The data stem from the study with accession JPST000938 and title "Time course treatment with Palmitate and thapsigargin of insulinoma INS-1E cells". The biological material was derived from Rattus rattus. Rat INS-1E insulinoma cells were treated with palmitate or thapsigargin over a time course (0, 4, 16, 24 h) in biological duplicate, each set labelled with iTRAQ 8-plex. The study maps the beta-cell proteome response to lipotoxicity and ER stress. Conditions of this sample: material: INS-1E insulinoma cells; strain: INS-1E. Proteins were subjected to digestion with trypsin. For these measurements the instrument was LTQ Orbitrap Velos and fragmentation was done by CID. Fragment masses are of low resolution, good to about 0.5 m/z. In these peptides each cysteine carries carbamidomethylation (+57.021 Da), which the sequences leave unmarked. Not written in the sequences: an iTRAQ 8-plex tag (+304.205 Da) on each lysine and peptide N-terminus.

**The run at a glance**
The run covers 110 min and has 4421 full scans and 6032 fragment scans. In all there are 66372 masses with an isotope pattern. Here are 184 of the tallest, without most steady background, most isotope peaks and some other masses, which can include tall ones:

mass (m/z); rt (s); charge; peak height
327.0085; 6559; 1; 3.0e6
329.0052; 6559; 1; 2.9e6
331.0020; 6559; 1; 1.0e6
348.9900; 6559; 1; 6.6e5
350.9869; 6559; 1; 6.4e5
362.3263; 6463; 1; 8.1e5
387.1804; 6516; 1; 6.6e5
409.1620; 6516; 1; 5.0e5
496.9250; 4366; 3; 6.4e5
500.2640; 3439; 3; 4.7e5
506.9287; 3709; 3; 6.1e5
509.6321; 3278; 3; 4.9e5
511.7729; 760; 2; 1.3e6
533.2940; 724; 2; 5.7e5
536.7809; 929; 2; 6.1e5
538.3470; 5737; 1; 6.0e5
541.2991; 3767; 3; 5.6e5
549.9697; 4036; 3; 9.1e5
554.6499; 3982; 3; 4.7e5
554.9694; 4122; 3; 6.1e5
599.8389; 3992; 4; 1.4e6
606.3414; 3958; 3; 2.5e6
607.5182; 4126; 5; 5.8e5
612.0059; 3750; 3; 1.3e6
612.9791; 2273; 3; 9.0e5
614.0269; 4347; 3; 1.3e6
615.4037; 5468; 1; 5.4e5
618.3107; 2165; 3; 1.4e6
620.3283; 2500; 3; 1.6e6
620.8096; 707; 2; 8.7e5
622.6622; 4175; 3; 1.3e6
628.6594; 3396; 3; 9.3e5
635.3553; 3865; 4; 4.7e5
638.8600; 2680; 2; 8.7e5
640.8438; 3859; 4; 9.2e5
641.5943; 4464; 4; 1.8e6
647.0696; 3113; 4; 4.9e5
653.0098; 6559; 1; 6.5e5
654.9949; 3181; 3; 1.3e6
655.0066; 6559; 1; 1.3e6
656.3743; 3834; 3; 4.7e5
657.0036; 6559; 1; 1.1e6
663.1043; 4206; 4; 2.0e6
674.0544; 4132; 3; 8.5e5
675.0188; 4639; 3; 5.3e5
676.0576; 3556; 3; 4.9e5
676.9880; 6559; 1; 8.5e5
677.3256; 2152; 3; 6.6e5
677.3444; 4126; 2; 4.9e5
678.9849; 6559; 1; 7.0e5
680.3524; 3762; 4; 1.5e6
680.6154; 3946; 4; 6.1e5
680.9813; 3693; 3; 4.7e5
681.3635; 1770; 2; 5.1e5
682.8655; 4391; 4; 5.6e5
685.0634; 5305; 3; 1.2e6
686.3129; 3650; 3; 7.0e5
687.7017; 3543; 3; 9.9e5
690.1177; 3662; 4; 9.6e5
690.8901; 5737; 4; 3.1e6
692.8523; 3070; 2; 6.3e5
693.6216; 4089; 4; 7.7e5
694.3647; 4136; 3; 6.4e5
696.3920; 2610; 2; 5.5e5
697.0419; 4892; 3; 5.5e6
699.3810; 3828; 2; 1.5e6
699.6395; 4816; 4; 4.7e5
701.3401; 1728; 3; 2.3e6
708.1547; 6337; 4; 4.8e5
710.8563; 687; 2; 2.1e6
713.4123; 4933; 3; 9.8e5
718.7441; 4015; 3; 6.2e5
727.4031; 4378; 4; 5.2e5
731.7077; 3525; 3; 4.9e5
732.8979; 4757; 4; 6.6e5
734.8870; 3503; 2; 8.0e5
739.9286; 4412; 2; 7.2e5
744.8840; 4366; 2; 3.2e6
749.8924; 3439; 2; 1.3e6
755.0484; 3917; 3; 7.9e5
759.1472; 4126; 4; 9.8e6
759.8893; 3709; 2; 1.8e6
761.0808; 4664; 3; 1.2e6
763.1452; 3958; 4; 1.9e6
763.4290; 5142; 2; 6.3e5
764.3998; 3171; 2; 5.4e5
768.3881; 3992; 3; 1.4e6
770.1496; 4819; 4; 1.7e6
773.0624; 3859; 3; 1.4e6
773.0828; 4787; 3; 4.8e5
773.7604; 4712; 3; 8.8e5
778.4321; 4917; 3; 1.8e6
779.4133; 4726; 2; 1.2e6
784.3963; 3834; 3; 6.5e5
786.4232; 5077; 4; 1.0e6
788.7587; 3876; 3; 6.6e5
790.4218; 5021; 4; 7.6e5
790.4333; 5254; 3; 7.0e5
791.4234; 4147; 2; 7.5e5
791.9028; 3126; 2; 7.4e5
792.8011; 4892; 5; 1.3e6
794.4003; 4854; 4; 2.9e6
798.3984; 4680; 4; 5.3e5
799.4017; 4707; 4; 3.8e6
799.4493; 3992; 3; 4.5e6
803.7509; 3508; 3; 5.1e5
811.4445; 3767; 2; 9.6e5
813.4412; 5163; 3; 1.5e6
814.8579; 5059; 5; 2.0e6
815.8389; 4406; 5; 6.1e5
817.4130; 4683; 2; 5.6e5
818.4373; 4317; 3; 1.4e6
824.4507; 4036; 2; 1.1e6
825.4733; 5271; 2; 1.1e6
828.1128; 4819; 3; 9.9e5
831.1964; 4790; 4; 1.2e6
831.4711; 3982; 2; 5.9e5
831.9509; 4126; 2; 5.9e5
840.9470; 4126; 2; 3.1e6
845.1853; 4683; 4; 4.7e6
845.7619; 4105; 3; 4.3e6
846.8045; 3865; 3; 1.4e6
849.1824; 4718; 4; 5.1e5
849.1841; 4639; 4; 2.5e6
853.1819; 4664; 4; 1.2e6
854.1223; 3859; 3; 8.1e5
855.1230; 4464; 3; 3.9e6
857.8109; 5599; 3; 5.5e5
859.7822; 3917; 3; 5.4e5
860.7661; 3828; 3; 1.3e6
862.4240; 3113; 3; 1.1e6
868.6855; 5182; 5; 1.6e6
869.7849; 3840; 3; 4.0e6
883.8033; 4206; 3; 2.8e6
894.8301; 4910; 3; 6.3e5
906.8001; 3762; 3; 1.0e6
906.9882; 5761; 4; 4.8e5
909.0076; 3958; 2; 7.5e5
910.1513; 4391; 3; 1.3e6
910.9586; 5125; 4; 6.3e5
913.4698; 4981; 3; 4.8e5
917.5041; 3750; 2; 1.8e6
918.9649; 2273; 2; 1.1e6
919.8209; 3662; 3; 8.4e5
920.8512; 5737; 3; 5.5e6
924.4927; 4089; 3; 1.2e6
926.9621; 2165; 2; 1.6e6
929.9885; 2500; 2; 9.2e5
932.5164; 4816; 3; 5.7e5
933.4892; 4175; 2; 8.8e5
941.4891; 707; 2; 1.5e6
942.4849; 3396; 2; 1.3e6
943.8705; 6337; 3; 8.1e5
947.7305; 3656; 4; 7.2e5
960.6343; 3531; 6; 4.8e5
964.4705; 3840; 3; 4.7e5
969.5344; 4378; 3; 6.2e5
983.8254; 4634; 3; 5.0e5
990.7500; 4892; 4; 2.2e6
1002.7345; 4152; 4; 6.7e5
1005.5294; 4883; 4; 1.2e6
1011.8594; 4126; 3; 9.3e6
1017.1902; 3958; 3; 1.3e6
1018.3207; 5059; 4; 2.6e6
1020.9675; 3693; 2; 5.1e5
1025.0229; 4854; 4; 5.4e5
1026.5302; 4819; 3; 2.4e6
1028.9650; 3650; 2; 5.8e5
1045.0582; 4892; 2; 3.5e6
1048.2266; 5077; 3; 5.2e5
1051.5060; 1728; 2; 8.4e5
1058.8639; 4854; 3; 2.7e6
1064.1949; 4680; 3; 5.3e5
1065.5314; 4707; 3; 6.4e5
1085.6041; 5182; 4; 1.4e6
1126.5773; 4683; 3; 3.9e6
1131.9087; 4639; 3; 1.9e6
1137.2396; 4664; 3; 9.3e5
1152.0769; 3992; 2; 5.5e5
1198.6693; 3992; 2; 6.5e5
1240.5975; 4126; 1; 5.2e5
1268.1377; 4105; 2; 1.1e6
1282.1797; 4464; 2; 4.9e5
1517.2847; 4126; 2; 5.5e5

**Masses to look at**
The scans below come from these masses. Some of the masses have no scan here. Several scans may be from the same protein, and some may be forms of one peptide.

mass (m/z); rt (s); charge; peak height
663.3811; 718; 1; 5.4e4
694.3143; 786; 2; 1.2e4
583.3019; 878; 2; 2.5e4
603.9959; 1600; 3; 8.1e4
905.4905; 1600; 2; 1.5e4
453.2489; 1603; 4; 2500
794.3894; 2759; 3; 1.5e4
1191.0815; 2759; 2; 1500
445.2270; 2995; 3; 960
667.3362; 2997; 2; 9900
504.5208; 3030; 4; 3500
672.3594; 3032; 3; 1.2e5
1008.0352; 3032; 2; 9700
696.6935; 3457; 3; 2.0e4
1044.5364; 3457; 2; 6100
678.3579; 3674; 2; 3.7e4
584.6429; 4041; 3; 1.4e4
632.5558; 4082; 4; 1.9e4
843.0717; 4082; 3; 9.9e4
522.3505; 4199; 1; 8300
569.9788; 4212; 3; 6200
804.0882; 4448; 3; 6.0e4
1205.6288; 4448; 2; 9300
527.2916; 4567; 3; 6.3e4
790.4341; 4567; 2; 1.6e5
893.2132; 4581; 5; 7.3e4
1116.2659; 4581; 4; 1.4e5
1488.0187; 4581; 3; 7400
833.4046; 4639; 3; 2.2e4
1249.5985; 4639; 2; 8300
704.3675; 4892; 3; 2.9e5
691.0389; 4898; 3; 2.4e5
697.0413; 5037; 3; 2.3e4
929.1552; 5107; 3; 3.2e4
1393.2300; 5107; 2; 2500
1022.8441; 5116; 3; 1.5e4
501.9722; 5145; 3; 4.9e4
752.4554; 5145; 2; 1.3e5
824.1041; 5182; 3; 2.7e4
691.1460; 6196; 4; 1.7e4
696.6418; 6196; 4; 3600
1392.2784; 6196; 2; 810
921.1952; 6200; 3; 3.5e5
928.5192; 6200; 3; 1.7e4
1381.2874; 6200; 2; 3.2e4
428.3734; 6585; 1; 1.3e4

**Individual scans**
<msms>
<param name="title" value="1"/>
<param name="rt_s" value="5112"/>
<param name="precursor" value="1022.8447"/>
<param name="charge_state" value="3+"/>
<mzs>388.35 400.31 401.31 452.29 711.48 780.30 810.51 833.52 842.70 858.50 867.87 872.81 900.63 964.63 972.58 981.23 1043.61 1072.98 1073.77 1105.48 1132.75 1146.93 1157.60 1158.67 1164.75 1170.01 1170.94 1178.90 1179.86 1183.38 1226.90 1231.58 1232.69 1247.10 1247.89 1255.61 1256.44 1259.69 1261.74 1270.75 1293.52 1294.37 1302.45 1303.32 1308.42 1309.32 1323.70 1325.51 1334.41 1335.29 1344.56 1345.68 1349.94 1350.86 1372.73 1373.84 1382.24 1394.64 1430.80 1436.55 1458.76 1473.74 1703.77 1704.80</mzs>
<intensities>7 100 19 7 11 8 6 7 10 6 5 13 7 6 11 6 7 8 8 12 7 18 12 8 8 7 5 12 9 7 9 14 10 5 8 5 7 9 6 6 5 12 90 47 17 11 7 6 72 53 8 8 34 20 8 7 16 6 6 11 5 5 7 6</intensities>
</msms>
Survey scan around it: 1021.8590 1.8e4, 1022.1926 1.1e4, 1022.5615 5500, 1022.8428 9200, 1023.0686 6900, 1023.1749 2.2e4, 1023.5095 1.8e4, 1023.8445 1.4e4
Marked peaks: none made
Candidates: no confident match

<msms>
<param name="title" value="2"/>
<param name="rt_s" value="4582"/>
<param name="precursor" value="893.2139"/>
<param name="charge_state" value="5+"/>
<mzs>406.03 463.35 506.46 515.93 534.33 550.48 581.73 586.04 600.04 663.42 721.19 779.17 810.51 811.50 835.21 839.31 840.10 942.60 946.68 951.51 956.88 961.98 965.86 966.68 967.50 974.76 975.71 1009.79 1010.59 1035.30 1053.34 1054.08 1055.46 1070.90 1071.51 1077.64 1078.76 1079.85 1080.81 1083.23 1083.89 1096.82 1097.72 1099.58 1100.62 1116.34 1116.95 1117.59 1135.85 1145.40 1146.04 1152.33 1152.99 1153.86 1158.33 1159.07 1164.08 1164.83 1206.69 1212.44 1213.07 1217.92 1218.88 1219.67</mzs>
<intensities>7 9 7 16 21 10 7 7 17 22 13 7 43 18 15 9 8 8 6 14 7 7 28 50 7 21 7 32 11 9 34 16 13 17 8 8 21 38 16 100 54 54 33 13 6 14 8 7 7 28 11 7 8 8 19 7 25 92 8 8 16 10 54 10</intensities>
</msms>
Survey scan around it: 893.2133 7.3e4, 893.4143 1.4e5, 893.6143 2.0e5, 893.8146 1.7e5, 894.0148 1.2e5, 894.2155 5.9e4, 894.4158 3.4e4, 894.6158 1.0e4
Marked peaks: 581.73 [y8(2+)] | 835.21 [y12(2+)] | 1009.79 [y15(2+) +SFD] | 1053.34 [y16(2+) +S] | 1096.82 [y17(2+) +S] | 1152.99 [y18(2+) +L] | 961.98 [y24(3+)] | 1083.23 [y27(3+) +PEH] | 1164.08 [y30(3+) +GSV] | 463.35 [b2 +SA] | 534.33 [b3 +A] | 663.42 [b4 +E] | 810.51 [b5 +M[Oxidation]] | 974.76 [b16(2+)] | 1079.85 [b18(2+) +PL] | 1099.58 [b8-H2O] | 506.46 [a3] | 839.31 [y20(3+) or b13(2+)] | 811.50 [b5 isotope] | 1100.62 [b8-H2O isotope]
Candidates:
#1 SAAEM[Oxidation]YGSVPEHPSPSPLLSSSFDLDYDFQRDYYDR | 99%
Protein: Heterogeneous nuclear ribonucleoprotein C, isoform CRA_a (Hnrnpc, A6KEG3, Rattus norvegicus)

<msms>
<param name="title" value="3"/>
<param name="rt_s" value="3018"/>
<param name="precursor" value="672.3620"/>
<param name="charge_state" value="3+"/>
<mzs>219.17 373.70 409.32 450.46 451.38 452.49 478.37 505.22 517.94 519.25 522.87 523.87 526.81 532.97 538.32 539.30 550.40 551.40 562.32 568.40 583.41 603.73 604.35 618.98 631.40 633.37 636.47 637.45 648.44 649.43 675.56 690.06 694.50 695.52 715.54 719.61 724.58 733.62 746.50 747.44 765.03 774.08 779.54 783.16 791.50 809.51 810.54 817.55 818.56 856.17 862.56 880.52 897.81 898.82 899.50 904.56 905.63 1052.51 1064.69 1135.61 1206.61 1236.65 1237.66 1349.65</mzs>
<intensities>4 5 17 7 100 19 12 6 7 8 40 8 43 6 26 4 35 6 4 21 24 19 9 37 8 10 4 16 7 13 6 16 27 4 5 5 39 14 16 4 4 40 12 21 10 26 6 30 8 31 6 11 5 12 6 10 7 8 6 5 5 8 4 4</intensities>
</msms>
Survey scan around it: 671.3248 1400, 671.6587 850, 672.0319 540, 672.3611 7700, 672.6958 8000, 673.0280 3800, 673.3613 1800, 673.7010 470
Marked peaks: 451.38 [y1 +K] | 550.40 [y2 +V] | 637.45 [y3 +S] | 694.50 [y4 +G] | 809.51 [y5 +D] | 880.52 [y6 +A] | 519.25 [b2 +DV] | 633.37 [b3 +N] | 746.50 [b4 +L] | 817.55 [b5 +A] | 409.32 [b5(2+)] | 904.56 [b6 +S] | 1064.69 [b7 +C] | 532.97 [b7(2+)] | 1135.61 [b8 +A] | 568.40 [b8(2+)] | 1206.61 [b9 +A] | 603.73 [b9(2+)] | 690.06 [b11(2+) +DG] | 733.62 [b12(2+) +S] | 783.16 [b13(2+) +V] | 791.50 [y5-H2O] | 862.56 [y6-H2O] | 724.58 [b12-H2O(2+)] | 774.08 [b13-H2O(2+)] | 452.49 [y1 isotope] | 551.40 [y2 isotope] | 695.52 [y4 isotope] | 747.44 [b4 isotope] | 810.54 [y5 isotope] | 818.56 [b5 isotope] | 905.63 [b6 isotope]
Candidates:
#1 DVNLASCAADGSVK | 99%
Protein: U4/U6 small nuclear ribonucleoprotein Prp4 (Prpf4, D4A7J8, Rattus norvegicus)

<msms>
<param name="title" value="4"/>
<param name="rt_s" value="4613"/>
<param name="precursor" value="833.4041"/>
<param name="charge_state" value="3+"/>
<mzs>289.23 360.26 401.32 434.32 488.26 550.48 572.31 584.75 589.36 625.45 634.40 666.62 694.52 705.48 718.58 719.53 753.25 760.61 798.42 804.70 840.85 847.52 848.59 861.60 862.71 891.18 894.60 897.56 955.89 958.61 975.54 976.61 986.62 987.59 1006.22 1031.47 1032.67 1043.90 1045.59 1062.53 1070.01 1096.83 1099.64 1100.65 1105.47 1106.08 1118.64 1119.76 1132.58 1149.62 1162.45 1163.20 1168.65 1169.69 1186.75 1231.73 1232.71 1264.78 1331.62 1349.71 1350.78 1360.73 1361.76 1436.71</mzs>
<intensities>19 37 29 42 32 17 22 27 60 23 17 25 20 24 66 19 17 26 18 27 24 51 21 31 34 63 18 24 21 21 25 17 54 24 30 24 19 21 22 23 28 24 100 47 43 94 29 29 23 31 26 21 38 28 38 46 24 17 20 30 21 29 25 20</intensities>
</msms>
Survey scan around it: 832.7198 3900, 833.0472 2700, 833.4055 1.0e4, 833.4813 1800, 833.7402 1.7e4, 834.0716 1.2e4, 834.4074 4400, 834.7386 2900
Marked peaks: 289.23 [y2 +NR] | 360.26 [y3 +A] | 488.26 [y4 +Q] | 589.36 [y5 +T] | 718.58 [y6 +E] | 847.52 [y7 +E] | 975.54 [y8 +Q] | 1062.53 [y9 +S] | 1149.62 [y10 +S] | 694.52 [b3 +LFE] | 986.62 [b5 +EY] | 1099.64 [b6 +I] | 550.48 [b6(2+)] | 1186.75 [b7 +S] | 1349.71 [b8 +Y] | 1436.71 [b9 +S] | 891.18 [b12(2+) +SQE] | 1006.22 [b14(2+) +ET] | 1070.01 [b15(2+) +Q] | 1105.47 [b16(2+) +A] | 572.31 [y5-NH3] | 1132.58 [y10-NH3] | 1168.65 [b7-H2O] | 1096.83 [b16-H2O(2+)] | 958.61 [a5 or y16-H2O(2+)] | 719.53 [y6 isotope] | 848.59 [y7 isotope] | 976.61 [y8 isotope] | 987.59 [b5 isotope] | 1100.65 [b6 isotope] | 1169.69 [b7-H2O isotope] | 1350.78 [b8 isotope]
Candidates:
#1 LFEEYISYSSQEETQANR | 99%
Protein: HEAT repeat-containing protein 1 (Heatr1, M0R3U0, Rattus norvegicus)

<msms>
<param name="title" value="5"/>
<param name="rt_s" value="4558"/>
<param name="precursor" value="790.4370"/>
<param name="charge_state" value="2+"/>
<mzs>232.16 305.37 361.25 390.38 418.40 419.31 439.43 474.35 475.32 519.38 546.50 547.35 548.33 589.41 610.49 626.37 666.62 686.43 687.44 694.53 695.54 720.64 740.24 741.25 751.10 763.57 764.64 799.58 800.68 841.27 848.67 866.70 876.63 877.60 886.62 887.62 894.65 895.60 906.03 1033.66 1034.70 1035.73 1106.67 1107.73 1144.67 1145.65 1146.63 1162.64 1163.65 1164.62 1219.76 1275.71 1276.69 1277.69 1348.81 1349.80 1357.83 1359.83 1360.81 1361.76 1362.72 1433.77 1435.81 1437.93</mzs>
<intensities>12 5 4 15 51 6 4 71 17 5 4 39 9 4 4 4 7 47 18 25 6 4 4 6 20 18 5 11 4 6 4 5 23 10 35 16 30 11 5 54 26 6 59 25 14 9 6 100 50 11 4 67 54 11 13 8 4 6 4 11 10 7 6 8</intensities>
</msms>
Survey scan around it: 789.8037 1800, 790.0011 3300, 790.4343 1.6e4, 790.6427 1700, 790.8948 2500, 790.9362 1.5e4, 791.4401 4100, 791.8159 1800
Marked peaks: 232.16 [y2 +GR] | 361.25 [y3 +E] | 474.35 [y4 +L] | 589.41 [y5 +D] | 686.43 [y6 +P] | 799.58 [y7 +L] | 886.62 [y8 +S] | 1033.66 [y9 +F] | 1162.64 [y10 +E] | 418.40 [b1 +I] | 547.35 [b2 +E] | 694.53 [b3 +F] | 894.65 [b5 +SL] | 1106.67 [b7 +PD] | 1219.76 [b8 +L] | 1348.81 [b9 +E] | 1144.67 [y10-H2O] | 763.57 [b4-H2O] | 876.63 [b5-H2O] | 390.38 [a1] | 519.38 [a2] | 666.62 [a3] | 866.70 [a5] | 419.31 [b1 isotope] | 475.32 [y4 isotope] | 548.33 [b2 isotope] | 687.44 [y6 isotope] | 695.54 [b3 isotope] | 764.64 [b4-H2O isotope] | 800.68 [y7 isotope] | 877.60 [b5-H2O isotope] | 887.62 [y8 isotope] | 895.60 [b5 isotope] | 1034.70 [y9 isotope] | 1107.73 [b7 isotope] | 1163.65 [y10 isotope] | 1349.80 [b9 isotope]
Candidates:
#1 IEFSLPDLEGR | 99%
Protein: 26S proteasome regulatory subunit 7 (Psmc2, Q63347, Rattus norvegicus)

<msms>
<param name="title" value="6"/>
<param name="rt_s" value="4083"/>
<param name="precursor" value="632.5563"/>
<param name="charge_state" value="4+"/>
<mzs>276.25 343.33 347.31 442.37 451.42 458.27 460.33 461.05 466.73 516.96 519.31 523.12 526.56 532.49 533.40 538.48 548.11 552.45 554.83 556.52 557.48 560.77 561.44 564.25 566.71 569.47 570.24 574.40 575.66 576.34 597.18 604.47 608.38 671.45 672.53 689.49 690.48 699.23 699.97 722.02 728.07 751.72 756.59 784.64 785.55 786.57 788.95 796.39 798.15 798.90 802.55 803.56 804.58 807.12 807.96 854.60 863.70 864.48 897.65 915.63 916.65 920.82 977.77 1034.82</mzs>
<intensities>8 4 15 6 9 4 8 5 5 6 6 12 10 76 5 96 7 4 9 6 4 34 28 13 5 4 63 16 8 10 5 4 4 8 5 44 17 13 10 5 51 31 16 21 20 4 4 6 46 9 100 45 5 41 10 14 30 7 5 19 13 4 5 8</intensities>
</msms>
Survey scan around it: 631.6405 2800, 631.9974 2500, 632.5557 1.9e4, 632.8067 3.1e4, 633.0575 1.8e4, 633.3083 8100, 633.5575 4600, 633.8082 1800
Marked peaks: 276.25 [y2 +TR] | 347.31 [y3 +A] | 460.33 [y4 +L] | 574.40 [y5 +N] | 689.49 [y6 +D] | 802.55 [y7 +L] | 915.63 [y8 +I] | 343.33 [b4(2+)] | 561.44 [b8(2+)] | 699.23 [b10(2+) +EM[Oxidation]] | 756.59 [b11(2+) +N] | 807.12 [b12(2+) +T] | 863.70 [b13(2+) +I] | 977.77 [b15(2+) +LD] | 671.45 [y6-H2O] | 897.65 [y8-H2O] | 798.15 [b12-H2O(2+)] | 854.60 [b13-H2O(2+)] | 672.53 [y6-H2O isotope] | 690.48 [y6 isotope] | 803.56 [y7 isotope] | 916.65 [y8 isotope]
Candidates:
#1 HADGSFSDEM[Oxidation]NTILDNLATR | 99%
Protein: Pro-glucagon (Gcg, P06883, Rattus norvegicus)

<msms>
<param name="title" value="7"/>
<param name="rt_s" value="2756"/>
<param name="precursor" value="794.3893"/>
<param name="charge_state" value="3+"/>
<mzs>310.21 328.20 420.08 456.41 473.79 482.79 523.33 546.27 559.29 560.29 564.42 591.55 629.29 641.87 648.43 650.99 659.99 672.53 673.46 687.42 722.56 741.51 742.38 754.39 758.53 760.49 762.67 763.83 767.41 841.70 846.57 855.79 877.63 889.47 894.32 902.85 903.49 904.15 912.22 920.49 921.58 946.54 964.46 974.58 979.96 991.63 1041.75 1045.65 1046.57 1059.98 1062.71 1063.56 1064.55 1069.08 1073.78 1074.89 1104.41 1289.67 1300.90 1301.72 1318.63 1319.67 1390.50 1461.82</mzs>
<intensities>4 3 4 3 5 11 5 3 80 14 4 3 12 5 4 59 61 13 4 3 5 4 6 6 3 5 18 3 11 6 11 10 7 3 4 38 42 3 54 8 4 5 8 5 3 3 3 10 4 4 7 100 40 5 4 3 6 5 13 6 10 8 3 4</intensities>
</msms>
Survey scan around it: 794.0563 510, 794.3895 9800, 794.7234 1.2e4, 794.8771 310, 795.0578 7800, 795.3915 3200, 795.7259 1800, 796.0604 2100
Marked peaks: 559.29 [y5] | 672.53 [y6 +L] | 920.49 [y8 +M[Oxidation]T] | 991.63 [y9 +A] | 1318.63 [y12 +PET] | 659.99 [y12(2+)] | 648.43 [b3 +TNQ] | 964.46 [b6 +NDS] | 482.79 [b6(2+)] | 1063.56 [b7 +V] | 1289.67 [b9 +PE] | 1461.82 [b11 +TA] | 855.79 [b13(2+) +M[Oxidation]T] | 912.22 [b14(2+) +L] | 650.99 [y12-H2O(2+)] | 946.54 [b6-H2O] | 1045.65 [b7-H2O] | 846.57 [b13-H2O(2+)] | 902.85 [b14-H2O(2+)] | 560.29 [y5 isotope] | 673.46 [y6 isotope] | 921.58 [y8 isotope] | 1064.55 [b7 isotope] | 1319.67 [y12 isotope]
Candidates:
#1 TNQNDSVPETAM[Oxidation]TLPSEAR | 99%
Protein: Leucine rich repeat containing 40 (Lrrc40, A0A8I6GL58, Rattus norvegicus)

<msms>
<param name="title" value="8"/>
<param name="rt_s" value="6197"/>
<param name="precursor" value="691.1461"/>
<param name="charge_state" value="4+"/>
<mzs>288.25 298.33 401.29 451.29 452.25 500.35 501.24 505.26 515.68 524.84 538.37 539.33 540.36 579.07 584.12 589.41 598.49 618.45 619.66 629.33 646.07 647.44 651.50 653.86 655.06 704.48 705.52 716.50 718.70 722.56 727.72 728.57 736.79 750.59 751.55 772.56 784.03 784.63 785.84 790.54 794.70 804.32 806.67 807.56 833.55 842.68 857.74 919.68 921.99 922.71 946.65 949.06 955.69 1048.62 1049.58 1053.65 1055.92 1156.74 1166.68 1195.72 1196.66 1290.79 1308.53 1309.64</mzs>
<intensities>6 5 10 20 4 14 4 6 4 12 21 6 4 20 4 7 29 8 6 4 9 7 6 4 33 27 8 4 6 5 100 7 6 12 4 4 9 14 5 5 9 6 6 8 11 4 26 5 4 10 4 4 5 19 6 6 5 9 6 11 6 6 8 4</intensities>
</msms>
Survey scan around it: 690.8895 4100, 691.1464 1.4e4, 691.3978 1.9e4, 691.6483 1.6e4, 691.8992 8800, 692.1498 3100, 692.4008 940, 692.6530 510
Marked peaks: 288.25 [y2 +LR] | 401.29 [y3 +I] | 500.35 [y4 +V] | 647.44 [y5 +F] | 704.48 [y6 +G] | 833.55 [y7 +E] | 946.65 [y8 +L] | 1156.74 [y10 +PI] | 579.07 [y10(2+)] | 727.72 [y13(2+) +PVT] | 784.03 [y14(2+) +L] | 857.74 [y15(2+) +F] | 921.99 [y16(2+) +E] | 505.26 [b2 +AE] | 618.45 [b3 +L] | 790.54 [b5 +AT] | 919.68 [b6 +E] | 1048.62 [b7 +E] | 524.84 [b7(2+)] | 1195.72 [b8 +F] | 598.49 [b8(2+)] | 655.06 [b9(2+) +L] | 772.56 [b5-H2O] | 1290.79 [b9-H2O] | 794.70 [b12-H2O(2+)] | 501.24 [y4 isotope] | 705.52 [y6 isotope] | 1049.58 [b7 isotope] | 1196.66 [b8 isotope]
Candidates:
#1 AELATEEFLPVTPILEGFVILR | 99%
Protein: 26S proteasome non-ATPase regulatory subunit 2 (Psmd2, Q4FZT9, Rattus norvegicus)

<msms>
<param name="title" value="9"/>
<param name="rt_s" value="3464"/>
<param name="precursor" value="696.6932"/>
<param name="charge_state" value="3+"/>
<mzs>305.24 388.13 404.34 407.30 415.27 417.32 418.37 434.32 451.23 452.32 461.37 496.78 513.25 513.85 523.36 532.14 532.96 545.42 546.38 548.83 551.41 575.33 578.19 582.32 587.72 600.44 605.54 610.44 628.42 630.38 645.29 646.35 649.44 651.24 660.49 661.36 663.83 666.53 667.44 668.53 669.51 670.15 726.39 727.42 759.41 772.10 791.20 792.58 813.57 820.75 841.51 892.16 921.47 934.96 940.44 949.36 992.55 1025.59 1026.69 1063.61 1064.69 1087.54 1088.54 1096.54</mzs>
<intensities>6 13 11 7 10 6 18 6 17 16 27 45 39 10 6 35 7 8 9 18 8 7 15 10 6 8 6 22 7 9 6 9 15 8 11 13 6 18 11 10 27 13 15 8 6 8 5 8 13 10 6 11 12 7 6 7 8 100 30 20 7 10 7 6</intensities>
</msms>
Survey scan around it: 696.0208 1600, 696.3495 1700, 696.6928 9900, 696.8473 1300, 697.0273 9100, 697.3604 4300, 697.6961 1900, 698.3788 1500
Marked peaks: 417.32 [y3 +EIR] | 546.38 [y4 +E] | 645.29 [y5 +V] | 813.57 [y7 +PA] | 407.30 [y7(2+)] | 1025.59 [y9 +PD] | 513.25 [y9(2+)] | 1096.54 [y10 +A] | 548.83 [y10(2+)] | 418.37 [b1 +L] | 649.44 [b3 +CA] | 921.47 [b7] | 992.55 [b8 +A] | 496.78 [b8(2+)] | 1063.61 [b9 +A] | 532.14 [b9(2+)] | 772.10 [b14(2+)] | 628.42 [y5-NH3] | 575.33 [y11-H2O(2+)] | 523.36 [b9-H2O(2+)] | 892.16 [b16-H2O(2+)] | 1026.69 [y9 isotope] | 1064.69 [b9 isotope]
Candidates:
#1 LCASGAGAAPDPAVEEIR | 99%
Protein: Cytosolic Fe-S cluster assembly factor NUBP1 (Nubp1, Q5I0L4, Rattus norvegicus)

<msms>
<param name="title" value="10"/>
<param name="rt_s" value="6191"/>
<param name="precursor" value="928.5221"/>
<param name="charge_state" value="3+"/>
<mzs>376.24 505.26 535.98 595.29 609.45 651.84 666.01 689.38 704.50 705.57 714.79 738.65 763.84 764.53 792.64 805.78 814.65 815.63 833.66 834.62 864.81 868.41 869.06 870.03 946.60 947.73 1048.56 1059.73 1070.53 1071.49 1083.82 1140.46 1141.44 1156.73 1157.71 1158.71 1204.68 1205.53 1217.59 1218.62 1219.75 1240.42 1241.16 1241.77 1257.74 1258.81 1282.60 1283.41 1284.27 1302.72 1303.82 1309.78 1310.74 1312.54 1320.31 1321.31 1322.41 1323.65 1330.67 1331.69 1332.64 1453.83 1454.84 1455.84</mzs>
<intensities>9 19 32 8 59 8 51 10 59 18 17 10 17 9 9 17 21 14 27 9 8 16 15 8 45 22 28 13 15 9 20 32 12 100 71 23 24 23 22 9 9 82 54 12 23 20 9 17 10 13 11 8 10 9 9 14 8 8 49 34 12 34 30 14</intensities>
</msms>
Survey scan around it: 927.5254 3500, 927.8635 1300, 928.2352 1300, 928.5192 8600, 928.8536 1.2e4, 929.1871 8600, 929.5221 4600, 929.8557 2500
Compared with scan 8, this peptide measures about 21.99 Da heavier. Shared peaks include that scan's b2, y6, y8 and y10. Shifted by that mass, divided by the ion's charge: that scan's b7 to 1070.53, b7(2+) to 535.98, b8 to 1217.59, b8(2+) to 609.45, b9(2+) to 666.01.
Marked peaks: 704.50 [y6] | 946.60 [y8 +LE] | 1059.73 [y9 +I] | 1156.73 [y10 +P] | 1257.74 [y11 +T] | 1453.83 [y13 +PV] | 1048.56 [y18(2+)] | 1083.82 [y19(2+) +A] | 1140.46 [y20(2+) +L] | 1204.68 [y21(2+) +E] | 376.24 [b1 +A] | 505.26 [b2 +E] | 689.38 [b4 +LA] | 1070.53 [b7 +TE[Cation:Na]E] | 535.98 [b7(2+)] | 1217.59 [b8 +F] | 609.45 [b8(2+)] | 1330.67 [b9 +L] | 666.01 [b9(2+)] | 763.84 [b11(2+) +PV] | 814.65 [b12(2+) +T] | 1302.72 [a9] | 705.57 [y6 isotope] | 947.73 [y8 isotope] | 1071.49 [b7 isotope] | 1157.71 [y10 isotope] | 1218.62 [b8 isotope] | 1258.81 [y11 isotope] | 1331.69 [b9 isotope] | 1454.84 [y13 isotope]
Candidates:
#1 AELATEEFLPVTPILEGFVILR + a sodium ion in place of a proton (+21.982 Da) (site open) | 90%
Protein: 26S proteasome non-ATPase regulatory subunit 2 (Psmd2, Q4FZT9, Rattus norvegicus)

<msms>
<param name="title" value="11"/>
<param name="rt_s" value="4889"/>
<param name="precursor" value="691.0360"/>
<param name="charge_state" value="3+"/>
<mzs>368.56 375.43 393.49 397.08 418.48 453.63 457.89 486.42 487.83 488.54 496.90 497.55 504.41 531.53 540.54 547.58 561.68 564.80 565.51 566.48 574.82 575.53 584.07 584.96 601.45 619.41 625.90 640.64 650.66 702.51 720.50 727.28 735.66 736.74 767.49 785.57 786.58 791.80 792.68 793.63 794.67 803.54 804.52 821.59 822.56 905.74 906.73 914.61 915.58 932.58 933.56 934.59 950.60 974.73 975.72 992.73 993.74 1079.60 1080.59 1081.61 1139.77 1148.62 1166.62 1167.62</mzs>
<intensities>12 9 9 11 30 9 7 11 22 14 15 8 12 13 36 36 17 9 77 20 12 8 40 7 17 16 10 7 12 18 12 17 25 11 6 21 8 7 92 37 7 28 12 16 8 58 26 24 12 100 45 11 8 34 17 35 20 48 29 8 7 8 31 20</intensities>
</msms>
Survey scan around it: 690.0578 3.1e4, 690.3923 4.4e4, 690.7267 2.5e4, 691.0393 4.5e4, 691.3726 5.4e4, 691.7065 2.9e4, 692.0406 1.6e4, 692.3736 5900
Marked peaks: 375.43 [y3 +SLR] | 504.41 [y4 +E] | 619.41 [y5 +D] | 720.50 [y6 +T] | 821.59 [y7 +T] | 932.58 [y8 +E[Dehydrated]] | 1079.60 [y9 +F] | 540.54 [y9(2+)] | 1166.62 [y10 +S] | 584.07 [y10(2+)] | 640.64 [y11(2+) +L] | 418.48 [b1 +L] | 565.51 [b2 +F] | 735.66 [b4 +IG] | 792.68 [b5 +G] | 905.74 [b6 +L] | 992.73 [b7 +S] | 1139.77 [b8 +F] | 625.90 [b9(2+) +E[Dehydrated]] | 727.28 [b11(2+) +TT] | 486.42 [y4-H2O] | 601.45 [y5-H2O] | 702.51 [y6-H2O] | 803.54 [y7-H2O] | 457.89 [y8-H2O(2+)] | 531.53 [y9-H2O(2+)] | 1148.62 [y10-H2O] | 974.73 [b7-H2O] | 561.68 [b8-H2O(2+)] | 650.66 [a3] | 566.48 [b2 isotope] | 736.74 [b4 isotope] | 793.63 [b5 isotope] | 822.56 [y7 isotope] | 906.73 [b6 isotope] | 933.56 [y8 isotope] | 975.72 [b7-H2O isotope] | 993.74 [b7 isotope] | 1080.59 [y9 isotope] | 1167.62 [y10 isotope]
Candidates:
#1 LFIGGLSFE[Dehydrated]TTDESLR | 40%
#2 LFIGGLSFET[Dehydrated]TDESLR | 15%
#3 LFIGGLSFETT[Dehydrated]DESLR | 15%
#4 LFIGGLSFETTDE[Dehydrated]SLR | 5%
#5 none of these | 25%
Protein: Heterogeneous nuclear ribonucleoprotein A1 (Hnrnpa1, P04256, Rattus norvegicus), if the peptide is right

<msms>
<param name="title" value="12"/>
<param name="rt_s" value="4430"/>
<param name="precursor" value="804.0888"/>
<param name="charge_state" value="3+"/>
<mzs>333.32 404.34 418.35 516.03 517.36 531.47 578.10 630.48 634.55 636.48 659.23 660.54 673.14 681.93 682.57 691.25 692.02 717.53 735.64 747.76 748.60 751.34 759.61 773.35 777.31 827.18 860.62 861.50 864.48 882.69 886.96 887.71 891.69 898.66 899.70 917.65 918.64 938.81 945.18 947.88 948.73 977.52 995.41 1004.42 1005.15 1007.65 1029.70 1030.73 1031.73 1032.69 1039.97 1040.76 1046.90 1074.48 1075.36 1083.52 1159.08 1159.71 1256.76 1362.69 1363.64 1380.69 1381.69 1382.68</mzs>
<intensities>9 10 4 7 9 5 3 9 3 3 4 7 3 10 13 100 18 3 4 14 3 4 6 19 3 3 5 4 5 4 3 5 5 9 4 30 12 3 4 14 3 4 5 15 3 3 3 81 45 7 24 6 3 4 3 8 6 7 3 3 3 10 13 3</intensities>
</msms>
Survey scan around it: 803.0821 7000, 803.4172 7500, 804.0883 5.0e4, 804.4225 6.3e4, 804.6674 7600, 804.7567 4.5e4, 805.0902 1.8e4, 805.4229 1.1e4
Marked peaks: 333.32 [y3 +SAR] | 404.34 [y4 +A] | 517.36 [y5 +L] | 630.48 [y6 +L] | 759.61 [y7 +E] | 860.62 [y8 +T] | 1007.65 [y9 +M[Oxidation]] | 578.10 [y10(2+) +M[Oxidation]] | 1380.69 [y12 +PE] | 691.25 [y12(2+)] | 747.76 [y13(2+) +L] | 418.35 [b1 +L] | 531.47 [b2 +L] | 660.54 [b3 +E] | 917.65 [b5 +EQ] | 1030.73 [b6 +L] | 1256.76 [b8 +PE] | 947.88 [b13(2+)] | 1004.42 [b14(2+) +L] | 1039.97 [b15(2+) +A] | 1083.52 [b16(2+) +S] | 681.93 [y12-H2O(2+)] | 861.50 [y8 isotope] | 918.64 [b5 isotope] | 1031.73 [b6 isotope]
Candidates:
#1 LLEEQLPEM[Oxidation]M[Oxidation]TELLASAR | 99%
Protein: Cap binding complex dependent translation initiation factor (Ctif, D3ZD47, Rattus norvegicus)

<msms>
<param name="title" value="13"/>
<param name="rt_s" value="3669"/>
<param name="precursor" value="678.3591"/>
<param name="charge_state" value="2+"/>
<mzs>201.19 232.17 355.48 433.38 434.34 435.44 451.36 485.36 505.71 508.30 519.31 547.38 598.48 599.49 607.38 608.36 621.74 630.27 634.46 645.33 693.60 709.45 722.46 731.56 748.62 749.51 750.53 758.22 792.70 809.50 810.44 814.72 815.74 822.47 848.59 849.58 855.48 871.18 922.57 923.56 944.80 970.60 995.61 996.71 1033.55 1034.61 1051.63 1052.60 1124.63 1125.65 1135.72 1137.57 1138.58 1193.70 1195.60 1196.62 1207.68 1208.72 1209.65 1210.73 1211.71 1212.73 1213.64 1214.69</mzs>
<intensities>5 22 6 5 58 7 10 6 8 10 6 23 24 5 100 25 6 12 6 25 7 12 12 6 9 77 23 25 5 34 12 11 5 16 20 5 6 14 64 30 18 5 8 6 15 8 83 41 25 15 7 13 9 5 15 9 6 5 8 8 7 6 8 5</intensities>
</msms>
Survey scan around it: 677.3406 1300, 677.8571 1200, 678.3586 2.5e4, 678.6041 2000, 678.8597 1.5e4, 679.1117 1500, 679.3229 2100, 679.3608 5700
Marked peaks: 232.17 [y2 +GR] | 508.30 [y4 +FE] | 607.38 [y5 +V] | 722.46 [y6 +D] | 809.50 [y7 +S] | 922.57 [y8 +I] | 434.34 [b1 +E] | 547.38 [b2 +I] | 634.46 [b3 +S] | 749.51 [b4 +D] | 848.59 [b5 +V] | 995.61 [b6 +F] | 1124.63 [b7 +E] | 731.56 [b4-H2O] | 519.31 [a2] | 435.44 [b1 isotope] | 608.36 [y5 isotope] | 750.53 [b4 isotope] | 810.44 [y7 isotope] | 849.58 [b5 isotope] | 923.56 [y8 isotope] | 996.71 [b6 isotope] | 1125.65 [b7 isotope]
Candidates:
#1 EISDVFEGR | 99%
Protein: Alpha-catulin (Ctnnal1, D4A739, Rattus norvegicus)

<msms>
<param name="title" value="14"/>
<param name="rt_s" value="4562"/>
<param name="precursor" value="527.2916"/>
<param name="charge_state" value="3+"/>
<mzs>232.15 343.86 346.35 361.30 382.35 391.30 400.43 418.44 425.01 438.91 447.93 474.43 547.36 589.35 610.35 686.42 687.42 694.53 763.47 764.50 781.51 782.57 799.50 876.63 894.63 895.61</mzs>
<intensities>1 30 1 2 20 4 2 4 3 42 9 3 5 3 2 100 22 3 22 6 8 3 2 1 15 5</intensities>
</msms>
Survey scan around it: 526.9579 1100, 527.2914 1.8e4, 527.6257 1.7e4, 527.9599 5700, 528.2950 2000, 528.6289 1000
The same neutral mass as scan 5, in a different charge state and at about the same time. Shared peaks include that scan's b2, b3, b5, y3, y4, y5, y6 and y7.
Marked peaks: 361.30 [y3 +EGR] | 474.43 [y4 +L] | 589.35 [y5 +D] | 686.42 [y6 +P] | 343.86 [y6(2+)] | 799.50 [y7 +L] | 400.43 [y7(2+)] | 418.44 [b1 +I] | 547.36 [b2 +E] | 694.53 [b3 +F] | 781.51 [b4 +S] | 894.63 [b5 +L] | 447.93 [b5(2+)] | 763.47 [b4-H2O] | 438.91 [b5-H2O(2+)] | 687.42 [y6 isotope] | 764.50 [b4-H2O isotope] | 782.57 [b4 isotope] | 895.61 [b5 isotope]
Candidates:
#1 IEFSLPDLEGR | 99%
Protein: 26S proteasome regulatory subunit 7 (Psmc2, Q63347, Rattus norvegicus)

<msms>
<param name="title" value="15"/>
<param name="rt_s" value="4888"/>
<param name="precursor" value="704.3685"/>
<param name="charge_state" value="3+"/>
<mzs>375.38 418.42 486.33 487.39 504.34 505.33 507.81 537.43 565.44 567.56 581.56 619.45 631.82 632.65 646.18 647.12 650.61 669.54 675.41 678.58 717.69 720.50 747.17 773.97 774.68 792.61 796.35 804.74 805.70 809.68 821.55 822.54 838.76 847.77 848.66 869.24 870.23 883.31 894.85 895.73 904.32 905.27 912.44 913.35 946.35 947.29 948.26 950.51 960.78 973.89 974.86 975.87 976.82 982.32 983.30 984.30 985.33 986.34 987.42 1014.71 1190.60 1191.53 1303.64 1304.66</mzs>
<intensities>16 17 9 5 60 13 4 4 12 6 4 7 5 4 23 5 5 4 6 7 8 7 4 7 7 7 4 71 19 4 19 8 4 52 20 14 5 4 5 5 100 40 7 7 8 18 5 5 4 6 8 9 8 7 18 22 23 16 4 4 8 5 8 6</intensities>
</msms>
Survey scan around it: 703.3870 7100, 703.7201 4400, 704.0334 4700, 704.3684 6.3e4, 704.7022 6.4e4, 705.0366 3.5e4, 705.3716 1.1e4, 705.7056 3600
Marked peaks: none made
Candidates: none found

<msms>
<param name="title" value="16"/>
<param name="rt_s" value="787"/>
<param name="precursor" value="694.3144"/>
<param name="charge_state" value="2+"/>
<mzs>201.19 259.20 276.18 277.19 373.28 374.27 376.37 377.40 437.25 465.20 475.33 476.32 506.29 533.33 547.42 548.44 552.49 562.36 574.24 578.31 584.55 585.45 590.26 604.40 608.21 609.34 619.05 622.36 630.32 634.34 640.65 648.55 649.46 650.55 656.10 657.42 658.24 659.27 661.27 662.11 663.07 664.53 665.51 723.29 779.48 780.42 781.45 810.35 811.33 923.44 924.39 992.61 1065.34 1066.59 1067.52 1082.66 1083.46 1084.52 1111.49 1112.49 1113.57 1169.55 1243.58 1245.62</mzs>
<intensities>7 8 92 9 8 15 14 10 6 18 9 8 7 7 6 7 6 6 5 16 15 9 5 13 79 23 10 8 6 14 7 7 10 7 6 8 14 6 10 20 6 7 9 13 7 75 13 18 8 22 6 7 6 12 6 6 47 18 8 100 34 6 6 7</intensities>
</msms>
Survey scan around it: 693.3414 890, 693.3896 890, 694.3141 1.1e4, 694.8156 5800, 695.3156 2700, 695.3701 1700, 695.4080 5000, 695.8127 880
Marked peaks: 276.18 [y2 +TR] | 608.21 [y5 +GCD] | 723.29 [y6 +D] | 810.35 [y7 +S] | 923.44 [y8 +L] | 465.20 [b1 +C] | 578.31 [b2 +L] | 665.51 [b3 +S] | 780.42 [b4 +D] | 1112.49 [b7 +GCD] | 259.20 [y2-NH3] | 373.28 [y3-H2O] | 374.27 [y3-NH3] | 533.33 [y4-H2O] | 590.26 [y5-H2O] | 437.25 [a1] | 609.34 [y5 isotope] | 781.45 [b4 isotope] | 811.33 [y7 isotope] | 924.39 [y8 isotope] | 1113.57 [b7 isotope]
Candidates:
#1 CLSDGCDTR | 99%
Protein: Zinc finger ZZ-type and EF-hand domain containing 1 (Zzef1, D3ZG78, Rattus norvegicus)

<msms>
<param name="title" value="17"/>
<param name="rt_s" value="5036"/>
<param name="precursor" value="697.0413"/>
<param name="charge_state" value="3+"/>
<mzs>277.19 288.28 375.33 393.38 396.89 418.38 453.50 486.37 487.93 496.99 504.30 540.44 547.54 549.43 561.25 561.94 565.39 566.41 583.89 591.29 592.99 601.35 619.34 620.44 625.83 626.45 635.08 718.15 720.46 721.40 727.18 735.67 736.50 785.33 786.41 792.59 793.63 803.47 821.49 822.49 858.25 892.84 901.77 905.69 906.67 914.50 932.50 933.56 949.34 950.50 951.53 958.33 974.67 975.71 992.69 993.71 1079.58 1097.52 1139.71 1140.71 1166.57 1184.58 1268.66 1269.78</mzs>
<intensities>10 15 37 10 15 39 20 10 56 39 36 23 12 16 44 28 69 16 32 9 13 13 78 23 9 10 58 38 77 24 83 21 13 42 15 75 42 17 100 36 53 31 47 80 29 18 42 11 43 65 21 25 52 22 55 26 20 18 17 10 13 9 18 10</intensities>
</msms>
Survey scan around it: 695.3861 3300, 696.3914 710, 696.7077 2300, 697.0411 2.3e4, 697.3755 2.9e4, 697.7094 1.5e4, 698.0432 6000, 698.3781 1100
Marked peaks: 288.28 [y2 +LR] | 375.33 [y3 +S] | 504.30 [y4 +E] | 619.34 [y5 +D] | 720.46 [y6 +T] | 821.49 [y7 +T] | 950.50 [y8 +E] | 1097.52 [y9 +F] | 549.43 [y9(2+)] | 1184.58 [y10 +S] | 592.99 [y10(2+)] | 418.38 [b1 +L] | 565.39 [b2 +F] | 792.59 [b5 +IGG] | 905.69 [b6 +L] | 453.50 [b6(2+)] | 992.69 [b7 +S] | 1139.71 [b8 +F] | 1268.66 [b9 +E] | 635.08 [b9(2+)] | 858.25 [b13(2+)] | 901.77 [b14(2+) +S] | 958.33 [b15(2+) +L] | 486.37 [y4-H2O] | 601.35 [y5-H2O] | 803.47 [y7-H2O] | 1079.58 [y9-H2O] | 540.44 [y9-H2O(2+)] | 1166.57 [y10-H2O] | 974.67 [b7-H2O] | 727.18 [b11-H2O(2+)] | 566.41 [b2 isotope] | 620.44 [y5 isotope] | 721.40 [y6 isotope] | 822.49 [y7 isotope] | 906.67 [b6 isotope] | 951.53 [y8 isotope] | 975.71 [b7-H2O isotope] | 993.71 [b7 isotope] | 1140.71 [b8 isotope] | 1269.78 [b9 isotope]
Candidates:
#1 LFIGGLSFETTDESLR | 99%
Protein: Heterogeneous nuclear ribonucleoprotein A1 (Hnrnpa1, P04256, Rattus norvegicus)

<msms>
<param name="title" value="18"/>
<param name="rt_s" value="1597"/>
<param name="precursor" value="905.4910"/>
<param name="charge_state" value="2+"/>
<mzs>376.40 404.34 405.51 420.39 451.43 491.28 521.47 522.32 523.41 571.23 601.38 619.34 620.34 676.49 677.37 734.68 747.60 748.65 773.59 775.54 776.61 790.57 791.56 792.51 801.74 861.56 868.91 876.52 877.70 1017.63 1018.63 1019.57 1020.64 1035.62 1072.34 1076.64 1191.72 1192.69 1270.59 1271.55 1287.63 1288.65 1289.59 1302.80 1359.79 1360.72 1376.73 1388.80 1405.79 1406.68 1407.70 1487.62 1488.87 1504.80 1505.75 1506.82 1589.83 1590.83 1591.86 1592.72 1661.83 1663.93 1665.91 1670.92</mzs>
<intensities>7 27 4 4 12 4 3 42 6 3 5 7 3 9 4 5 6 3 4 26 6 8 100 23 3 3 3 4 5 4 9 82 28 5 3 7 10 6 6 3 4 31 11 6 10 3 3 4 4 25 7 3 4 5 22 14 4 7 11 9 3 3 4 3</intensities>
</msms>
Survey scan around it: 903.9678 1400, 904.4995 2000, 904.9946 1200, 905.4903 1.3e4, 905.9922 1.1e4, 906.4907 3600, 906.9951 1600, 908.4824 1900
Marked peaks: 451.43 [y1 +K] | 522.32 [y2 +A] | 791.56 [y5 +GPD] | 1035.62 [y7 +ED] | 1191.72 [y9 +GV] | 1406.68 [y11 +SQ] | 404.34 [b1 +V] | 491.28 [b2 +S] | 676.49 [b4 +QG] | 775.54 [b5 +V] | 1019.57 [b7 +ED] | 1076.64 [b8 +G] | 1288.65 [b10 +PD] | 1359.79 [b11 +A] | 773.59 [y5-H2O] | 1017.63 [y7-H2O] | 1018.63 [y7-NH3] | 1302.80 [y10-NH3] | 1388.80 [y11-H2O] | 601.38 [b3-H2O] | 376.40 [a1] | 747.60 [a5] | 405.51 [b1 isotope] | 523.41 [y2 isotope] | 677.37 [b4 isotope] | 776.61 [b5 isotope] | 792.51 [y5 isotope] | 1020.64 [b7 isotope] | 1192.69 [y9 isotope] | 1289.59 [b10 isotope] | 1360.72 [b11 isotope] | 1407.70 [y11 isotope]
Candidates:
#1 VSQGVEDGPDAK | 99%
Protein: SUMO-activating enzyme subunit 1 (Sae1, Q6AXQ0, Rattus norvegicus)

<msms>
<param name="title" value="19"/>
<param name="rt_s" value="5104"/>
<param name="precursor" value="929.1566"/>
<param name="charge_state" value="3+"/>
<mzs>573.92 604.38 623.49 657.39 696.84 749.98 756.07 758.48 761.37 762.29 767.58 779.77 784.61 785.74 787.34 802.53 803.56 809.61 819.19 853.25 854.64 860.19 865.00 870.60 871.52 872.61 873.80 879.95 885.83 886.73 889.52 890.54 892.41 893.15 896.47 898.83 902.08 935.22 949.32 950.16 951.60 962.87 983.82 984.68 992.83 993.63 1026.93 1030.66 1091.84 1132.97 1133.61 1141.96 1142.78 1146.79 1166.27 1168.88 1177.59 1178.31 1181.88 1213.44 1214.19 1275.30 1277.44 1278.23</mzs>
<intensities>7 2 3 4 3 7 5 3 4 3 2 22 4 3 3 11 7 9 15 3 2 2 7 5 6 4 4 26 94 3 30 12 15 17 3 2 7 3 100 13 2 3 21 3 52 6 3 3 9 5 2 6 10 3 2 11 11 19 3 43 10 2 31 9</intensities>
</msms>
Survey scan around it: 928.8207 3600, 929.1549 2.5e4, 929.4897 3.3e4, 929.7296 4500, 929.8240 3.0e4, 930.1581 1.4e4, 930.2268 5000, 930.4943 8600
Marked peaks: 604.38 [y6] | 802.53 [y8 +PT] | 889.52 [y9 +S] | 1146.79 [b4] | 819.19 [b8(2+)] | 892.41 [b9(2+) +F] | 949.32 [b10(2+) +I] | 992.83 [b11(2+) +S] | 1091.84 [b13(2+) +PT] | 1177.59 [b15(2+) +TA] | 1213.44 [b16(2+) +A] | 1277.44 [b17(2+) +Q] | 1168.88 [b15-H2O(2+)] | 803.56 [y8 isotope] | 890.54 [y9 isotope]
Candidates:
#1 M[Oxidation]KFDVFEDFISPTTAAQTL | 99%
Protein: Importin 7 (Predicted), isoform CRA_c (Ipo7, A6I801, Rattus norvegicus)

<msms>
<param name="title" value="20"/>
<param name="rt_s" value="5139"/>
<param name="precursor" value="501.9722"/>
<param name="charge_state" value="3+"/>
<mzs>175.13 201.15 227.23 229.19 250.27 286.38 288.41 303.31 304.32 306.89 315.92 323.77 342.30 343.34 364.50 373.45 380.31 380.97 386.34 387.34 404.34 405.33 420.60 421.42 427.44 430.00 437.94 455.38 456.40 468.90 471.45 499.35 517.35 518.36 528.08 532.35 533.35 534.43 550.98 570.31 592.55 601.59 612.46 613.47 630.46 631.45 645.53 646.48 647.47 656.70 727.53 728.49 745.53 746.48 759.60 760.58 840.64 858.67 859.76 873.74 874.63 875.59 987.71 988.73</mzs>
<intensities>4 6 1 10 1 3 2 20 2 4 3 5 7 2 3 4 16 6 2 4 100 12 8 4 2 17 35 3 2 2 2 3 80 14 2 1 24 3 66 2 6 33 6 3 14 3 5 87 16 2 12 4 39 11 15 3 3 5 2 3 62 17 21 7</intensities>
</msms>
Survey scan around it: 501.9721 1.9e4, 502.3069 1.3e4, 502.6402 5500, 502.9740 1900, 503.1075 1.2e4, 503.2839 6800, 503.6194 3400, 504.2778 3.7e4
Marked peaks: 175.13 [y1 +R] | 303.31 [y2 +Q] | 404.34 [y3 +T] | 517.35 [y4 +L] | 630.46 [y5 +I] | 315.92 [y5(2+)] | 745.53 [y6 +D] | 373.45 [y6(2+)] | 858.67 [y7 +I] | 430.00 [y7(2+)] | 533.35 [b2 +DL] | 646.48 [b3 +L] | 759.60 [b4 +I] | 380.31 [b4(2+)] | 874.63 [b5 +D] | 437.94 [b5(2+)] | 987.71 [b6 +I] | 550.98 [b7(2+) +L] | 601.59 [b8(2+) +T] | 387.34 [y3-NH3] | 499.35 [y4-H2O] | 612.46 [y5-H2O] | 727.53 [y6-H2O] | 592.55 [b8-H2O(2+)] | 405.33 [y3 isotope] | 518.36 [y4 isotope] | 534.43 [b2 isotope] | 631.45 [y5 isotope] | 647.47 [b3 isotope] | 746.48 [y6 isotope] | 760.58 [b4 isotope] | 859.76 [y7 isotope] | 875.59 [b5 isotope] | 988.73 [b6 isotope]
Candidates:
#1 DLLIDILTQR | 99%
Protein: Annexin A10 (Anxa10, A0ABK0L9T9, Rattus norvegicus)

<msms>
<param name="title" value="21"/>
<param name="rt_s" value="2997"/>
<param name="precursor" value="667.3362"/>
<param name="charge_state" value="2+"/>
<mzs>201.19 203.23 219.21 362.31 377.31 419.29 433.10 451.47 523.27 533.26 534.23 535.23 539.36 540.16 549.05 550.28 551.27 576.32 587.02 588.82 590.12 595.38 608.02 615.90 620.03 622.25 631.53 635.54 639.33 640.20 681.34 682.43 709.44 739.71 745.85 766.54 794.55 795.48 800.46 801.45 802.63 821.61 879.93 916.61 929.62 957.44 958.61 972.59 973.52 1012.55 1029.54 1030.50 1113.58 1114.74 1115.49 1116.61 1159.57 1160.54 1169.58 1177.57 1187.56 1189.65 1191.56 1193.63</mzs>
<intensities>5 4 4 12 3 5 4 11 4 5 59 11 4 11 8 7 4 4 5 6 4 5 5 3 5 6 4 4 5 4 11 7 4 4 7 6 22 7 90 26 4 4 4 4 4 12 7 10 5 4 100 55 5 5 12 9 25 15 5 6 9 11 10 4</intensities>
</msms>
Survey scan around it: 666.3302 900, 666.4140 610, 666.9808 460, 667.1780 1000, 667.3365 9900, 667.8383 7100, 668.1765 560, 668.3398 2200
Marked peaks: 377.31 [y3 +SDR] | 540.16 [y4 +Y] | 800.46 [y6 +FL] | 972.59 [y8 +GD] | 362.31 [b1 +G] | 419.29 [b2 +G] | 534.23 [b3 +D] | 681.34 [b4 +F] | 794.55 [b5 +L] | 957.44 [b6 +Y] | 1159.57 [b8 +SD] | 523.27 [y4-NH3] | 535.23 [b3 isotope] | 795.48 [b5 isotope] | 801.45 [y6 isotope] | 958.61 [b6 isotope] | 973.52 [y8 isotope] | 1160.54 [b8 isotope]
Candidates:
#1 GGDFLYSDR | 99%
Protein: Copper homeostasis protein cutC homolog (Cutc, A6JHD8, Rattus norvegicus)

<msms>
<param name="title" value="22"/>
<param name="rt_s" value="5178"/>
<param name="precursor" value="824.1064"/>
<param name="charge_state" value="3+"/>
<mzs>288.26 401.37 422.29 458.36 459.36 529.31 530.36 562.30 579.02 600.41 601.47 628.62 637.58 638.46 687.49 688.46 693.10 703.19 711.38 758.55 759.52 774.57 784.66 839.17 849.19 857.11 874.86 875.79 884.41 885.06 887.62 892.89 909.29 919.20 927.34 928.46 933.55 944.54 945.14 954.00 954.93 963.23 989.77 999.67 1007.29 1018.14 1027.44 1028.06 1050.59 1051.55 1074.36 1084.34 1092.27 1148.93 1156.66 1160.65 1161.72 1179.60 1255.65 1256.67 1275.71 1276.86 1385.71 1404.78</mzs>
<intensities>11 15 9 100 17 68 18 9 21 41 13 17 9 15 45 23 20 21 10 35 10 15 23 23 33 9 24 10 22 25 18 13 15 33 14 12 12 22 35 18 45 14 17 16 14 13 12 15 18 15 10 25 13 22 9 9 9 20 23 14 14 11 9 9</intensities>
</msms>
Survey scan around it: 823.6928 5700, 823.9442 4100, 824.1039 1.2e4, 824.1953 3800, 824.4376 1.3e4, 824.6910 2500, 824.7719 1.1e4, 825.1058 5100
Marked peaks: none made
Candidates: unknown

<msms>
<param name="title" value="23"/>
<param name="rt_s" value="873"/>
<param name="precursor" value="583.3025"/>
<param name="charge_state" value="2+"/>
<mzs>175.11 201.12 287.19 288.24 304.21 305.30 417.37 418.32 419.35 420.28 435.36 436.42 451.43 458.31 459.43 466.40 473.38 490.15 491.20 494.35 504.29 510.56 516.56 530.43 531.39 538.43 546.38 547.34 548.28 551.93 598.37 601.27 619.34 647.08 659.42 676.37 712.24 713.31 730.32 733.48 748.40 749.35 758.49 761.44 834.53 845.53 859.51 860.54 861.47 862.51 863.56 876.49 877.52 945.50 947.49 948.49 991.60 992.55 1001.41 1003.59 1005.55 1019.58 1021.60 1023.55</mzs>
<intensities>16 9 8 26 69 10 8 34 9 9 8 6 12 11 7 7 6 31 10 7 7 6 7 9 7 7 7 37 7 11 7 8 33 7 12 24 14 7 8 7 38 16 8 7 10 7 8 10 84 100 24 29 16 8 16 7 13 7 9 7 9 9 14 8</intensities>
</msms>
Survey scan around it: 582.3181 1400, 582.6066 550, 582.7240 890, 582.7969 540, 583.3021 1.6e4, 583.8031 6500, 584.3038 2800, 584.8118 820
Marked peaks: 175.11 [y1 +R] | 304.21 [y2 +E] | 490.15 [y4 +GE] | 619.34 [y5 +E] | 748.40 [y6 +E] | 418.32 [b1 +L] | 547.34 [b2 +E] | 676.37 [b3 +E] | 733.48 [b4 +G] | 862.51 [b5 +E] | 991.60 [b6 +E] | 287.19 [y2-NH3] | 473.38 [y4-NH3] | 601.27 [y5-H2O] | 730.32 [y6-H2O] | 659.42 [b3-NH3] | 834.53 [a5] | 419.35 [b1 isotope] | 491.20 [y4 isotope] | 548.28 [b2 isotope] | 749.35 [y6 isotope] | 863.56 [b5 isotope] | 992.55 [b6 isotope]
Candidates:
#1 LEEGEER | 95%
Protein: Disabled homolog 2-interacting protein (Dab2ip, Q6P730, Rattus norvegicus)

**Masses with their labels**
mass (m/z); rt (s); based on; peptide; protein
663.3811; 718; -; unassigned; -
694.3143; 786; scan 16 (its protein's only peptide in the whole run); CLSDGCDTR; Zzef1 (rests on one peptide)
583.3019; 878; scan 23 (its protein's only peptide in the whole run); LEEGEER; Dab2ip (rests on one peptide)
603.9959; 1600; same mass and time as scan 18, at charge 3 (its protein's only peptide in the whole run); VSQGVEDGPDAK; Sae1 (rests on one peptide)
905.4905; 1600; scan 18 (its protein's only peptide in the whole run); VSQGVEDGPDAK; Sae1 (rests on one peptide)
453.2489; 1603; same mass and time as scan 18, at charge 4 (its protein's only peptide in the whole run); VSQGVEDGPDAK; Sae1 (rests on one peptide)
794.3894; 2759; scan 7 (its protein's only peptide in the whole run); TNQNDSVPETAM[Oxidation]TLPSEAR; Lrrc40 (rests on one peptide)
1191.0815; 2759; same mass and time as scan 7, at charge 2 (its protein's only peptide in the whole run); TNQNDSVPETAM[Oxidation]TLPSEAR; Lrrc40 (rests on one peptide)
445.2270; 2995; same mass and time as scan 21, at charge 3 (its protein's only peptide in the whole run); GGDFLYSDR; Cutc (rests on one peptide)
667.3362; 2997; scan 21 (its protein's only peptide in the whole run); GGDFLYSDR; Cutc (rests on one peptide)
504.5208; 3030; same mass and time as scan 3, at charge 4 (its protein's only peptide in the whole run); DVNLASCAADGSVK; Prpf4 (rests on one peptide)
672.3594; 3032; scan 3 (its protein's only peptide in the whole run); DVNLASCAADGSVK; Prpf4 (rests on one peptide)
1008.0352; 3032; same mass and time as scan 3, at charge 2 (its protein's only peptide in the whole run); DVNLASCAADGSVK; Prpf4 (rests on one peptide)
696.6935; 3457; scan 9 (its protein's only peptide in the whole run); LCASGAGAAPDPAVEEIR; Nubp1 (rests on one peptide)
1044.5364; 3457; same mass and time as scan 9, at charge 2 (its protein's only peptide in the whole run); LCASGAGAAPDPAVEEIR; Nubp1 (rests on one peptide)
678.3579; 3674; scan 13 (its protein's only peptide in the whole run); EISDVFEGR; Ctnnal1 (rests on one peptide)
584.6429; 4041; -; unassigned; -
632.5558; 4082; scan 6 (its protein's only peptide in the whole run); HADGSFSDEM[Oxidation]NTILDNLATR; Gcg (rests on one peptide)
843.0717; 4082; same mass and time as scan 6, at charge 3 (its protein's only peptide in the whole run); HADGSFSDEM[Oxidation]NTILDNLATR; Gcg (rests on one peptide)
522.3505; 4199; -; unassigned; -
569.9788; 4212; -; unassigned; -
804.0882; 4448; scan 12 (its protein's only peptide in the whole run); LLEEQLPEM[Oxidation]M[Oxidation]TELLASAR; Ctif (rests on one peptide)
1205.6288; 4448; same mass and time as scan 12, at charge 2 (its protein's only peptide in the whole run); LLEEQLPEM[Oxidation]M[Oxidation]TELLASAR; Ctif (rests on one peptide)
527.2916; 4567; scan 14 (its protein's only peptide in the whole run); IEFSLPDLEGR; Psmc2 (rests on one peptide)
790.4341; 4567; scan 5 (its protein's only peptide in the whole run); IEFSLPDLEGR; Psmc2 (rests on one peptide)
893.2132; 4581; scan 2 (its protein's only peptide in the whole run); SAAEM[Oxidation]YGSVPEHPSPSPLLSSSFDLDYDFQRDYYDR; Hnrnpc (rests on one peptide)
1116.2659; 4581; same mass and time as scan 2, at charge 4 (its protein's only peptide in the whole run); SAAEM[Oxidation]YGSVPEHPSPSPLLSSSFDLDYDFQRDYYDR; Hnrnpc (rests on one peptide)
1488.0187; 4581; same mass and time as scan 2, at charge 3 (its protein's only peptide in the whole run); SAAEM[Oxidation]YGSVPEHPSPSPLLSSSFDLDYDFQRDYYDR; Hnrnpc (rests on one peptide)
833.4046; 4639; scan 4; LFEEYISYSSQEETQANR; Heatr1
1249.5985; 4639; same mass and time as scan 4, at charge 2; LFEEYISYSSQEETQANR; Heatr1
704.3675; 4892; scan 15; unassigned; -
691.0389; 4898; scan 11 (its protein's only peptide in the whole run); LFIGGLSFE[Dehydrated]TTDESLR (only a guess); Hnrnpa1, if the peptide is right (rests on one peptide)
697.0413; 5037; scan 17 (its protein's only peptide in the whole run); LFIGGLSFETTDESLR; Hnrnpa1 (rests on one peptide)
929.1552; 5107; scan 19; M[Oxidation]KFDVFEDFISPTTAAQTL; Ipo7
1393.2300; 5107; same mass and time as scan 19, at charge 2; M[Oxidation]KFDVFEDFISPTTAAQTL; Ipo7
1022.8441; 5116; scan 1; unassigned; -
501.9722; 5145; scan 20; DLLIDILTQR; Anxa10
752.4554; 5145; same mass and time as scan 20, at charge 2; DLLIDILTQR; Anxa10
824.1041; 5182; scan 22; unassigned; -
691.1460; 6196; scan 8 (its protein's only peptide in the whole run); AELATEEFLPVTPILEGFVILR; Psmd2 (rests on one peptide)
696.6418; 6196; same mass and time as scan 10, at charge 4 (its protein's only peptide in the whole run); AELATEEFLPVTPILEGFVILR with a sodium ion in place of a proton (+21.982 Da) (unlocalised); Psmd2 (rests on one peptide)
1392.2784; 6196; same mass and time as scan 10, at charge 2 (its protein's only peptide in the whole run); AELATEEFLPVTPILEGFVILR plus a sodium ion in place of a proton (+21.982 Da), site not determined; Psmd2 (rests on one peptide)
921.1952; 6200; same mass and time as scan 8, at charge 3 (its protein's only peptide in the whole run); AELATEEFLPVTPILEGFVILR; Psmd2 (rests on one peptide)
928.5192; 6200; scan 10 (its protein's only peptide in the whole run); AELATEEFLPVTPILEGFVILR and a sodium ion in place of a proton (+21.982 Da), position not fixed by the fragments; Psmd2 (rests on one peptide)
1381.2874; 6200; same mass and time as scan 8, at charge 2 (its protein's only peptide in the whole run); AELATEEFLPVTPILEGFVILR; Psmd2 (rests on one peptide)
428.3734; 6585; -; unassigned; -